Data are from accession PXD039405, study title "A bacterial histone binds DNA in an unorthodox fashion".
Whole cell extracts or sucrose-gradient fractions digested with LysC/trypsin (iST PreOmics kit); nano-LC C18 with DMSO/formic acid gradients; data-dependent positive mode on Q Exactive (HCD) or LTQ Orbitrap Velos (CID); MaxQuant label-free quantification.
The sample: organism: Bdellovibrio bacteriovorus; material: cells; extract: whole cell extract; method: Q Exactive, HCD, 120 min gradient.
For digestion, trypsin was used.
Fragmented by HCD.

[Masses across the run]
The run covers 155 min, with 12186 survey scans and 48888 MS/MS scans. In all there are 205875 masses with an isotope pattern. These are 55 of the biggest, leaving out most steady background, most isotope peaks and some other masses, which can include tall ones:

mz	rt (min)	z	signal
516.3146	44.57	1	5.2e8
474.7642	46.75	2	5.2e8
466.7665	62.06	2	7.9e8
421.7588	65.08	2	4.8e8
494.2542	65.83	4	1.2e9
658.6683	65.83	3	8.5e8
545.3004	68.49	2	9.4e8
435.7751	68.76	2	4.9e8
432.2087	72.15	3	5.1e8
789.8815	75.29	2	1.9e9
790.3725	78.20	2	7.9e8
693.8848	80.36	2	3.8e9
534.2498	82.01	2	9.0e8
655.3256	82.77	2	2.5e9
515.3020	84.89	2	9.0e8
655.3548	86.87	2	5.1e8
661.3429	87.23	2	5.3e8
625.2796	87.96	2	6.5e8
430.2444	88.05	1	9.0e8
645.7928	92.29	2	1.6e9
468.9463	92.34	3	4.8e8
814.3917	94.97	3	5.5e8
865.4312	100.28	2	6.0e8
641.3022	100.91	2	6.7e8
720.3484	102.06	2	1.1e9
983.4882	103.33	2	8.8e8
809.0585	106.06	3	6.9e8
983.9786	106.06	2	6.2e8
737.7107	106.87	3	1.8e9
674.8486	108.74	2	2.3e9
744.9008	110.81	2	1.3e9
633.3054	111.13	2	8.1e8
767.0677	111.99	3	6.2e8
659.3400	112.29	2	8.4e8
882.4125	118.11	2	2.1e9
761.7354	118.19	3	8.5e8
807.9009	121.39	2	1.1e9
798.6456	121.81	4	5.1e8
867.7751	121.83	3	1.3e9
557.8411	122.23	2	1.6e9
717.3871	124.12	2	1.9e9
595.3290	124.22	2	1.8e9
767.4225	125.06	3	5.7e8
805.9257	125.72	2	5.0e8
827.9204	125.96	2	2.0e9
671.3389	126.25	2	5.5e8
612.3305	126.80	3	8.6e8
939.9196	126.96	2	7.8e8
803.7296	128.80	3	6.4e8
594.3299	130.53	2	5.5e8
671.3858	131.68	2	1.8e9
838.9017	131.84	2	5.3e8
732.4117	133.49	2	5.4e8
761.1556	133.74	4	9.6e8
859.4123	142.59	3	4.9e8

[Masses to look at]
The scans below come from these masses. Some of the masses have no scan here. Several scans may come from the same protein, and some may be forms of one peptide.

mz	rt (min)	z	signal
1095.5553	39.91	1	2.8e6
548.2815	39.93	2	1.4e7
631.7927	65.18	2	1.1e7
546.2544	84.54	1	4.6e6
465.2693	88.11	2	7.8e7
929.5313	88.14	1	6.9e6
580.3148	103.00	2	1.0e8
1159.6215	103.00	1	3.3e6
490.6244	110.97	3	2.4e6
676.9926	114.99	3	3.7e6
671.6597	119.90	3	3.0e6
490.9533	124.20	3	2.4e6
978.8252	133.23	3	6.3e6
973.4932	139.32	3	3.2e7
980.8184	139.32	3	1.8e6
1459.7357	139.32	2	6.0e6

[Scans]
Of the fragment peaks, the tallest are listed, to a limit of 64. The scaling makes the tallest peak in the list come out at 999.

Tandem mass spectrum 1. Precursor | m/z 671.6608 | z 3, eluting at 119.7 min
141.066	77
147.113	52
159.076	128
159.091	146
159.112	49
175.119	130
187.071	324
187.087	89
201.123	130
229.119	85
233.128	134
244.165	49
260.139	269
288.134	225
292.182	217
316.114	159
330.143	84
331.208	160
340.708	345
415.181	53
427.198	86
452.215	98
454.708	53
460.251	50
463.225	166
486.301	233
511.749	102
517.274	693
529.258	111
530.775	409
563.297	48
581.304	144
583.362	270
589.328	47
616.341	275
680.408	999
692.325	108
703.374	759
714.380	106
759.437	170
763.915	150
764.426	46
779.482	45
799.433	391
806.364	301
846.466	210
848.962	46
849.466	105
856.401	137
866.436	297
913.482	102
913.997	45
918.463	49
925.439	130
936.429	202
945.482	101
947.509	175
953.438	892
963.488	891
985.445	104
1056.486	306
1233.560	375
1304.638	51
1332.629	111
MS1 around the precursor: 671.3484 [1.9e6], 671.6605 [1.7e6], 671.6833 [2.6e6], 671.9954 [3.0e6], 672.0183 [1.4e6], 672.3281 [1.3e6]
Proposed peptides:
  FMLHYNFPPYSVGEVGR (very strong)
Matched peaks: 175.119 = y1, 331.208 = y3, 460.251 = y4, 517.274 = y5, 529.258 = b4, 530.775 = y10^2+, 616.341 = y6, 692.325 = b5, 703.374 = y7, 806.364 = b6, 866.436 = y8, 925.439 = a7, 945.482 = y9-H2O, 953.438 = b7, 963.488 = y9
Probable second peptide in the scan: HGITATWADLTSGLNSGAIK (3+, m/z 671.69): 147.113 = y1, 581.304 = b6, 589.328 = y6, 759.437 = y8, 846.466 = y9, 947.509 = y10

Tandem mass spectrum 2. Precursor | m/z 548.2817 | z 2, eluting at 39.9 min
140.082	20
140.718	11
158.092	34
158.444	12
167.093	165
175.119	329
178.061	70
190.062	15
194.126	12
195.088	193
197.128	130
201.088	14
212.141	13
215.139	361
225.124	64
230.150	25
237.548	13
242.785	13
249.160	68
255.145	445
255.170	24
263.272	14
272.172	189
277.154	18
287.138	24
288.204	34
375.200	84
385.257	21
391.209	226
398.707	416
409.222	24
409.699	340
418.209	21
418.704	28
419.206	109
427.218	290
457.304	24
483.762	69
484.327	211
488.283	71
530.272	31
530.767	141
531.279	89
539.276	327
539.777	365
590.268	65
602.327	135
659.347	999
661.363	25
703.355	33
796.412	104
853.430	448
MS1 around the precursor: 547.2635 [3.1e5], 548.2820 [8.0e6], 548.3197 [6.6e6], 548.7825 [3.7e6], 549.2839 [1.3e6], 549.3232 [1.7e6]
Proposed peptides:
  EIGHGNLAER (very strong)
Matched peaks: 158.092 = y1-NH3, 167.093 = int. GH-CO, 175.119 = y1, 195.088 = int. GH, 201.088 = int. AE, 215.139 = a2, 225.124 = b2-H2O, 287.138 = y2-NH3, 375.200 = y3, 398.707 = y7^2+, 418.209 = y8-H2O^2+, 418.704 = y8-NH3^2+, 419.206 = b4-H2O, 427.218 = y8^2+, 483.762 = y9^2+, 488.283 = y4, 539.276 = p-H2O^2+, 539.777 = p-H2O^2+ isotope, 590.268 = b6-H2O, 602.327 = y5, 659.347 = y6, 703.355 = b7-H2O, 796.412 = y7, 853.430 = y8

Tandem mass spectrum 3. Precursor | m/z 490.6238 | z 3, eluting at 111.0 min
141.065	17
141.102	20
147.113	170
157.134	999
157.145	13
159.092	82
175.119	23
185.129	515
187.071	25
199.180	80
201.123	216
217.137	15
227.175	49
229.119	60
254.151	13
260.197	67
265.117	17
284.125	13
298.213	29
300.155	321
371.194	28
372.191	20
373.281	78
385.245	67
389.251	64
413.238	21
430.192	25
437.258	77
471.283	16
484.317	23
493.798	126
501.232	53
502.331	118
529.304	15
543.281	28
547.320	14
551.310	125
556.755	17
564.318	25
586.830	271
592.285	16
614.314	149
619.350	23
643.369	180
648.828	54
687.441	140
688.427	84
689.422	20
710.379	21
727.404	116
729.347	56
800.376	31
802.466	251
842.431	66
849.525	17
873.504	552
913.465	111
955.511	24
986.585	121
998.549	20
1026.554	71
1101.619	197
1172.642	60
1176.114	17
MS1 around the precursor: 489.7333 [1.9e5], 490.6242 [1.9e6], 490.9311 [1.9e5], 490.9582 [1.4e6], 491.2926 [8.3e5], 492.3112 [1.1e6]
Proposed peptides:
  ALLADIADK[+57.0215]ELLK (moderate)
Matched peaks: 147.113 = y1, 157.134 = a2, 185.129 = b2, 187.071 = int. AD, 199.180 = int. LL-CO, 201.123 = int. DI-CO, 227.175 = int. LL, 229.119 = int. DI, 260.197 = y2, 298.213 = b3, 300.155 = int. LAD, 371.194 = int. ADIA, 372.191 = int. ADK[+57.0215], 373.281 = y3, 413.238 = int. LLAD, 430.192 = int. DK[+57.0215]E, 437.258 = y7^2+, 484.317 = y4-H2O, 493.798 = y8^2+, 501.232 = int. ADK[+57.0215]E, 543.281 = int. DK[+57.0215]EL, 551.310 = y9^2+, 586.830 = y10^2+, 643.369 = y11^2+, 687.441 = y5, 802.466 = y6, 873.504 = y7, 986.585 = y8, 1101.619 = y9, 1172.642 = y10

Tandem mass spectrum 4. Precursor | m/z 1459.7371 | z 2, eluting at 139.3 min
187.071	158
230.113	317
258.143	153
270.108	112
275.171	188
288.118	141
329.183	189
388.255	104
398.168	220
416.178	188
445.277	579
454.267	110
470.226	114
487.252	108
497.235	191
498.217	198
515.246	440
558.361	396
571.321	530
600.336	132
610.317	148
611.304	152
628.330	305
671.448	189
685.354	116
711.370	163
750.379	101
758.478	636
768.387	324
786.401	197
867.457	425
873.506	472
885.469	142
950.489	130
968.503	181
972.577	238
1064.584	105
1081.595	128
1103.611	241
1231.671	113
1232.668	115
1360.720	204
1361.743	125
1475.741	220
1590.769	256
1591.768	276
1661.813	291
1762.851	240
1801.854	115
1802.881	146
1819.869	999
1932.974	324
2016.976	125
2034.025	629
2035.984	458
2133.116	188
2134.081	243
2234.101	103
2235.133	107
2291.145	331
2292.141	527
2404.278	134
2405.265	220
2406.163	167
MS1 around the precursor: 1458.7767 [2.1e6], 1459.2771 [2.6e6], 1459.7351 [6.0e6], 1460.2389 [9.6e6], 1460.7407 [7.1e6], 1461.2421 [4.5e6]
Proposed peptides:
  GETQVLGTVTLGTADDEQMVDSLLGLQK (very strong)
Matched peaks: 187.071 = b2, 230.113 = int. TQ, 258.143 = y2-NH3, 270.108 = b3-H2O, 275.171 = y2, 288.118 = b3, 329.183 = int. TQV, 388.255 = y3, 398.168 = b4-H2O, 416.178 = b4, 445.277 = y4, 487.252 = a5, 497.235 = b5-H2O, 498.217 = b5-NH3, 515.246 = b5, 558.361 = y5, 600.336 = a6, 610.317 = b6-H2O, 611.304 = b6-NH3, 628.330 = b6, 671.448 = y6, 685.354 = b7, 758.478 = y7, 768.387 = b8-H2O, 786.401 = b8, 867.457 = b9-H2O, 873.506 = y8, 885.469 = b9, 968.503 = b10-H2O, 972.577 = y9, 1081.595 = b11-H2O, 1103.611 = y10, 1231.671 = y11, 1232.668 = y11 isotope, 1360.720 = y12, 1475.741 = y13, 1590.769 = y14, 1591.768 = y14 isotope, 1661.813 = y15, 1762.851 = y16, 1801.854 = y17-H2O, 1819.869 = y17, 1932.974 = y18, 2016.976 = y19-NH3, 2034.025 = y19, 2291.145 = y22, 2292.141 = y22 isotope

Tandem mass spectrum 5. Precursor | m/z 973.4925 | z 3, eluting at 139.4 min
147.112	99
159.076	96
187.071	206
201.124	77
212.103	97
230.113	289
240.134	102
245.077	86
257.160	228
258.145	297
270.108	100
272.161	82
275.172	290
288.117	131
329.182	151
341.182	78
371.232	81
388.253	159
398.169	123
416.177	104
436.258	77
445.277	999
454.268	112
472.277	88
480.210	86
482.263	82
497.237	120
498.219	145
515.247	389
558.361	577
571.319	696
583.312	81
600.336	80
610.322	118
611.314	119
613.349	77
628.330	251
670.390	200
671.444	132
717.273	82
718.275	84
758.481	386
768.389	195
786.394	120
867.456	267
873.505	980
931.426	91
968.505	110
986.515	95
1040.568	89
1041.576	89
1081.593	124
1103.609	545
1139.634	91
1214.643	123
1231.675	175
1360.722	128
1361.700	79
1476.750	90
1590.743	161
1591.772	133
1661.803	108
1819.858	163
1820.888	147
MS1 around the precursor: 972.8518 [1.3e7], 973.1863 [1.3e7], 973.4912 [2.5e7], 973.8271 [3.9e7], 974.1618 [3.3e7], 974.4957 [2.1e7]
The same neutral mass as scan 4, in a different charge state and at about the same time. Recurring here: scan 4's y7, y8, y10, y11, y12, y14, y15 and y17.
Proposed peptides:
  GETQVLGTVTLGTADDEQMVDSLLGLQK (very strong)
Matched peaks: 147.112 = y1, 159.076 = a2, 187.071 = b2, 201.124 = int. TV, 212.103 = int. TQ-H2O, 230.113 = int. TQ, 245.077 = int. DE, 257.160 = y2-H2O, 258.145 = y2-NH3, 270.108 = b3-H2O, 272.161 = int. LGT, 275.172 = y2, 288.117 = b3, 329.182 = int. TQV, 371.232 = y3-NH3, 388.253 = y3, 398.169 = b4-H2O, 416.177 = b4, 445.277 = y4, 497.237 = b5-H2O, 498.219 = b5-NH3, 515.247 = b5, 558.361 = y5, 600.336 = a6, 610.322 = b6-H2O, 628.330 = b6, 671.444 = y6, 758.481 = y7, 768.389 = b8-H2O, 786.394 = b8, 867.456 = b9-H2O, 873.505 = y8, 968.505 = b10-H2O, 986.515 = b10, 1081.593 = b11-H2O, 1103.609 = y10, 1214.643 = y11-NH3, 1231.675 = y11, 1360.722 = y12, 1590.743 = y14, 1661.803 = y15, 1819.858 = y17

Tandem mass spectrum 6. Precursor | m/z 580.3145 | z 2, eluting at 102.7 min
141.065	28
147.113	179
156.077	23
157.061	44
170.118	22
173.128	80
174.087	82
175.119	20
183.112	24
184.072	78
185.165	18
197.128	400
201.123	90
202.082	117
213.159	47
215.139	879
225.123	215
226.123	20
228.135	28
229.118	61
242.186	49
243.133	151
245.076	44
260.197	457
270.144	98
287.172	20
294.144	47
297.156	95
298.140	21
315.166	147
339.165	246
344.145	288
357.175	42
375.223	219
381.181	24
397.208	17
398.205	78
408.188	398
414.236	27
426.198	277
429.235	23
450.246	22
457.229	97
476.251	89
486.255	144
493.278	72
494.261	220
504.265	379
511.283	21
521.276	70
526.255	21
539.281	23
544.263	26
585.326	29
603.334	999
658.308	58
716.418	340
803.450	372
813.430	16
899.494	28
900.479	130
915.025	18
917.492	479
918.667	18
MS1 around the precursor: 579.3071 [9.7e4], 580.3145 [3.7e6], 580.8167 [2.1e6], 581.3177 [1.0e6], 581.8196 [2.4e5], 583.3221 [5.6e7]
Proposed peptides:
  ELNSIVEDLK (very strong)
Matched peaks: 147.113 = y1, 173.128 = int. SI-CO, 174.087 = int. NS-CO, 183.112 = int. SI-H2O, 184.072 = int. NS-H2O, 185.165 = int. IV-CO, 201.123 = int. SI, 202.082 = int. NS, 213.159 = int. IV, 215.139 = a2, 225.123 = b2-H2O, 226.123 = b2-H2O isotope, 228.135 = int. LN, 229.118 = int. VE, 242.186 = y2-H2O, 243.133 = b2, 245.076 = int. ED, 260.197 = y2, 297.156 = int. LNS-H2O, 315.166 = int. LNS, 339.165 = b3-H2O, 344.145 = int. VED, 357.175 = b3, 375.223 = y3, 414.236 = int. NSIV, 426.198 = b4-H2O, 429.235 = int. SIVE, 450.246 = y8-H2O^2+, 457.229 = int. IVED, 486.255 = y4-H2O, 504.265 = y4, 539.281 = b5-H2O, 585.326 = y5-H2O, 603.334 = y5, 716.418 = y6, 803.450 = y7, 917.492 = y8

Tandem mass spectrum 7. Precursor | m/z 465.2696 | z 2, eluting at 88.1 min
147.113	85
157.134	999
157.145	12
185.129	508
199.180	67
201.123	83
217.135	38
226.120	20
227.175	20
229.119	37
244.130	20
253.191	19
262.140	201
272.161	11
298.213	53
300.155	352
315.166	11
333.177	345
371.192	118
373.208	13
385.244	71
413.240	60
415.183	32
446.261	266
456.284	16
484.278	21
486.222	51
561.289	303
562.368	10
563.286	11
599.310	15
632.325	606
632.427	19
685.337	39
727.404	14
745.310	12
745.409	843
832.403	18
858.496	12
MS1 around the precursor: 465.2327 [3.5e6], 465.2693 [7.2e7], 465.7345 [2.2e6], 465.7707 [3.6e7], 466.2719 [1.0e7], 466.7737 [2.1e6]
Proposed peptides:
  ALLADIADK (very strong)
Matched peaks: 147.113 = y1, 157.134 = a2, 185.129 = b2, 199.180 = int. LL-CO, 201.123 = int. DI-CO, 227.175 = int. LL, 229.119 = int. DI, 244.130 = y2-H2O, 262.140 = y2, 298.213 = b3, 300.155 = int. LAD, 315.166 = y3-H2O, 333.177 = y3, 371.192 = int. ADIA, 373.208 = y7^2+, 413.240 = int. LLAD, 415.183 = int. DIAD, 446.261 = y4, 456.284 = a5, 484.278 = b5, 561.289 = y5, 632.325 = y6, 727.404 = y7-H2O, 745.409 = y7, 858.496 = y8

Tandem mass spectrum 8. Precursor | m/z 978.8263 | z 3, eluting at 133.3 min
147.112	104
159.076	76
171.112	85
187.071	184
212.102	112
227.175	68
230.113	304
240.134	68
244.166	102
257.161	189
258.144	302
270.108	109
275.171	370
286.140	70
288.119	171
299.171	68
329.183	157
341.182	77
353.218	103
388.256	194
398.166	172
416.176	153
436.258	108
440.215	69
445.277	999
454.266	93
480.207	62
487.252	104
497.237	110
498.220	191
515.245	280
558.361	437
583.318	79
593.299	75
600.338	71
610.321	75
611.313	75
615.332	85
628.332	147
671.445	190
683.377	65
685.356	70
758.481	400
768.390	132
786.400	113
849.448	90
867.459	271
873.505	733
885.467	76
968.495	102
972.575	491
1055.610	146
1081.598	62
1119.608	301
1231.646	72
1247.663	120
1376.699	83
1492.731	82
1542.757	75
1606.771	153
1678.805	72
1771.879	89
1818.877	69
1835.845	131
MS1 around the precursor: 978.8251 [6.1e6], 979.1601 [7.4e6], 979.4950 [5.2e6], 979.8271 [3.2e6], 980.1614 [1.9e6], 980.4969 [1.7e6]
Against scan 4, the neutral mass is about 16.00 Da heavier. Recurring here: scan 4's y2, y3, y4, y5, y6, y7, y8 and y9. Shifted by that mass: scan 4's y10 to 1119.608, y11 to 1247.663, y12 to 1376.699, y14 to 1606.771.
Proposed peptides:
  GETQVLGTVTLGTADDEQM[+15.9949]VDSLLGLQK (very strong)
Matched peaks: 147.112 = y1, 159.076 = a2, 171.112 = int. LG, 187.071 = b2, 212.102 = int. TQ-H2O, 227.175 = int. LL, 230.113 = int. TQ, 257.161 = y2-H2O, 258.144 = y2-NH3, 270.108 = b3-H2O, 275.171 = y2, 288.119 = b3, 299.171 = int. GLQ, 329.183 = int. TQV, 388.256 = y3, 398.166 = b4-H2O, 416.176 = b4, 445.277 = y4, 487.252 = a5, 497.237 = b5-H2O, 498.220 = b5-NH3, 515.245 = b5, 558.361 = y5, 600.338 = a6, 610.321 = b6-H2O, 615.332 = y11-H2O^2+, 628.332 = b6, 671.445 = y6, 685.356 = b7, 758.481 = y7, 768.390 = b8-H2O, 786.400 = b8, 867.459 = b9-H2O, 873.505 = y8, 885.467 = b9, 968.495 = b10-H2O, 972.575 = y9, 1055.610 = y10-CH4SO, 1081.598 = b11-H2O, 1119.608 = y10, 1247.663 = y11, 1376.699 = y12, 1542.757 = y14-CH4SO, 1606.771 = y14, 1771.879 = y17-CH4SO

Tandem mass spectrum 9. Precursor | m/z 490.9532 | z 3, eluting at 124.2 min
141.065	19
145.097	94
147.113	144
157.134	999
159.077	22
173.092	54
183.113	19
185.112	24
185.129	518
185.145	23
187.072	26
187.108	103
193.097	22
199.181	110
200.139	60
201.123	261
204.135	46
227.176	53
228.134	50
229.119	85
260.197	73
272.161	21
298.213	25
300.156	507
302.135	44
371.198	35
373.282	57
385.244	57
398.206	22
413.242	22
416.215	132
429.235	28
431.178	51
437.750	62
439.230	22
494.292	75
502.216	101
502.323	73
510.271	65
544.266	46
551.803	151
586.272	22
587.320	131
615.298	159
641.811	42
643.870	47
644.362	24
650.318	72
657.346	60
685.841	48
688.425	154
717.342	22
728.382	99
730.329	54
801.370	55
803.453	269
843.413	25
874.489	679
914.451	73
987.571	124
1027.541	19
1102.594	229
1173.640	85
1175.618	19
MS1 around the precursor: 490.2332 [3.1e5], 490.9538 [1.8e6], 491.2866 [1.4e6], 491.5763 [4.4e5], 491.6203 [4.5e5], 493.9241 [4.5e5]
Compared with scan 7, this peptide measures about 541.31 Da heavier. Shared peaks include scan 7's b2, b3 and y1. Moved by the same mass: that scan's y2 to 803.453 (y6 here), y3 to 874.489 (y7 here), y4 to 987.571 (y8 here), y5 to 1102.594 (y9 here), y6 to 1173.640 (y10 here).
Proposed peptides:
  ALLADIADK[+58.0055]ELLK (moderate)
Matched peaks: 147.113 = y1, 157.134 = a2, 159.077 = int. AD-CO, 185.129 = b2, 187.072 = int. AD, 199.181 = int. LL-CO, 201.123 = int. DI-CO, 227.176 = int. LL, 229.119 = int. DI, 260.197 = y2, 298.213 = b3, 300.156 = int. LAD, 302.135 = int. DK[+58.0055], 373.282 = y3, 413.242 = int. LLAD, 429.235 = y7-NH3^2+, 431.178 = int. DK[+58.0055]E, 437.750 = y7^2+, 494.292 = y8^2+, 502.216 = int. ADK[+58.0055]E, 502.323 = y4, 544.266 = int. DK[+58.0055]EL, 551.803 = y9^2+, 587.320 = y10^2+, 643.870 = y11^2+, 688.425 = y5, 803.453 = y6, 874.489 = y7, 987.571 = y8, 1102.594 = y9, 1173.640 = y10

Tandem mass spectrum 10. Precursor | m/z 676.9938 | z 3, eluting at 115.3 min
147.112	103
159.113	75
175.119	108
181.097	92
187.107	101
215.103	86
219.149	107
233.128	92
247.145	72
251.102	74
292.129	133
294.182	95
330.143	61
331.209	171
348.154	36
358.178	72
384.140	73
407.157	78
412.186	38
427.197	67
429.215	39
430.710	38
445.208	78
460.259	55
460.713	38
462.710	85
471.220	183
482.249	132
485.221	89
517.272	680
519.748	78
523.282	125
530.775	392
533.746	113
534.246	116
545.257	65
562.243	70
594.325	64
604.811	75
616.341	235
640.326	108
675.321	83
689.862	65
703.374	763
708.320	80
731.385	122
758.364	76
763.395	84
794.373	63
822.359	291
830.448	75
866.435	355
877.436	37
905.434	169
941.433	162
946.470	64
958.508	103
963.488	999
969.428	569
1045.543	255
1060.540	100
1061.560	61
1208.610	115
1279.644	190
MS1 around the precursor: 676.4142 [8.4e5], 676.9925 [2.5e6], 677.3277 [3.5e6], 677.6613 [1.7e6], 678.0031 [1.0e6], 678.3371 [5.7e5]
Compared with scan 1, this peptide measures about 16.00 Da heavier. The peaks in common include scan 1's y1, y3, y5, y6, y7, y8, y9 and y10^2+. Moved by the same mass: that scan's b4 to 545.257, b5 to 708.320, b6 to 822.359, b7 to 969.428.
Proposed peptides:
  FM[+15.9949]LHYNFPPYSVGEVGR (very strong)
Matched peaks: 159.113 = int. SV-CO, 175.119 = y1, 187.107 = int. SV, 251.102 = int. YS, 330.143 = int. PYS-H2O, 331.209 = y3, 348.154 = int. PYS, 358.178 = int. PPY, 445.208 = int. PPYS, 482.249 = y9^2+, 485.221 = b7^2+, 517.272 = y5, 530.775 = y10^2+, 533.746 = b8^2+, 534.246 = b8^2+ isotope, 545.257 = b4, 562.243 = int. HYNF, 616.341 = y6, 703.374 = y7, 708.320 = b5, 758.364 = b6-CH4SO, 822.359 = b6, 866.435 = y8, 905.434 = b7-CH4SO, 941.433 = a7, 946.470 = y9-NH3, 963.488 = y9, 969.428 = b7, 1060.540 = y10

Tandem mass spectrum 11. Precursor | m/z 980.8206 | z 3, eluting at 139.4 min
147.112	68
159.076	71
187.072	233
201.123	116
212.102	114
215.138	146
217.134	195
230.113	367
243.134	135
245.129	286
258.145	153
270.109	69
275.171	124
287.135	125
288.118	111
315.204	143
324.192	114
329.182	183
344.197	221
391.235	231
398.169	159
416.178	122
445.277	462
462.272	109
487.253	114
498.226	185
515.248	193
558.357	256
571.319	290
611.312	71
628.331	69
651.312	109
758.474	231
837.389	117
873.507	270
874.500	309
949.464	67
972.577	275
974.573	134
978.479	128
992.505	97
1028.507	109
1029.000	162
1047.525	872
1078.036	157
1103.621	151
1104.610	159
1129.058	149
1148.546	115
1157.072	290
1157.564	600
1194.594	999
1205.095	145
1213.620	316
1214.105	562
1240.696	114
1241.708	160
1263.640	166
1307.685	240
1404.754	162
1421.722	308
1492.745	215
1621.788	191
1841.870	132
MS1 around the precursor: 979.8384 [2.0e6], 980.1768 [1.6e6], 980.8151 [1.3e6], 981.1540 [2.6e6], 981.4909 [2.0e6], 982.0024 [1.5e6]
Relative to scan 4, the neutral mass is about 21.98 Da heavier. The peaks in common include scan 4's b6, y2, y4, y5, y7, y8, y9 and y10. Shifted by that mass: that scan's y17 to 1841.870.
Proposed peptides:
  GETQVLGTVTLGTADDEQMVDSLLGLQK plus a sodium ion in place of a proton (+21.982 Da), site not determined (strong)
Matched peaks: 147.112 = y1, 159.076 = a2, 187.072 = b2, 212.102 = int. GTA-H2O, 230.113 = int. GTA, 258.145 = y2-NH3, 270.109 = b3-H2O, 275.171 = y2, 288.118 = b3, 329.182 = int. TQV, 398.169 = b4-H2O, 416.178 = b4, 445.277 = y4, 487.253 = a5, 498.226 = b5-NH3, 515.248 = b5, 558.357 = y5, 611.312 = b6-NH3, 628.331 = b6, 758.474 = y7, 873.507 = y8, 972.577 = y9, 1028.507 = y19^2+, 1029.000 = y19^2+ isotope, 1078.036 = y20^2+, 1103.621 = y10, 1148.546 = y22-NH3^2+, 1157.072 = y22^2+, 1157.564 = y22^2+ isotope, 1205.095 = y23-NH3^2+, 1213.620 = y23^2+, 1841.870 = y17

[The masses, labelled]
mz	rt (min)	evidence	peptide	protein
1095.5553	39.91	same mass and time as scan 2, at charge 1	EIGHGNLAER	pnp
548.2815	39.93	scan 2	EIGHGNLAER	pnp
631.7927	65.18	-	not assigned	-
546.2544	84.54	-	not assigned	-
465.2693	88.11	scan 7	ALLADIADK	pnp
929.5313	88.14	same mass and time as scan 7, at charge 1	ALLADIADK	pnp
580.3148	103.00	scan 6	ELNSIVEDLK	pnp
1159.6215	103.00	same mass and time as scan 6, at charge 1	ELNSIVEDLK	pnp
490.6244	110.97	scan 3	ALLADIADK[+57.0215]ELLK (uncertain)	pnp, if the peptide is right
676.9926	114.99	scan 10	FM[+15.9949]LHYNFPPYSVGEVGR	pnp
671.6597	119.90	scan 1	FMLHYNFPPYSVGEVGR	pnp
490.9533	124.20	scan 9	ALLADIADK[+58.0055]ELLK (uncertain)	pnp, if the peptide is right
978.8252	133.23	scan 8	GETQVLGTVTLGTADDEQM[+15.9949]VDSLLGLQK	pnp
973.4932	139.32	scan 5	GETQVLGTVTLGTADDEQMVDSLLGLQK	pnp
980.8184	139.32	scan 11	GETQVLGTVTLGTADDEQMVDSLLGLQK + a sodium ion in place of a proton (+21.982 Da) (site open)	pnp
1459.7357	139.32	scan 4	GETQVLGTVTLGTADDEQMVDSLLGLQK	pnp

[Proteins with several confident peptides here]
- Scans 1, 2, 4, 5, 6, 7, 8, 10 and 11: 5 peptides of Polyribonucleotide nucleotidyltransferase (pnp, Q6MMS2). These scans cover residues 278-286, 295-304, 349-376, 379-395 and 403-412 of its 697 residues. Scans 3 and 9 may belong here too.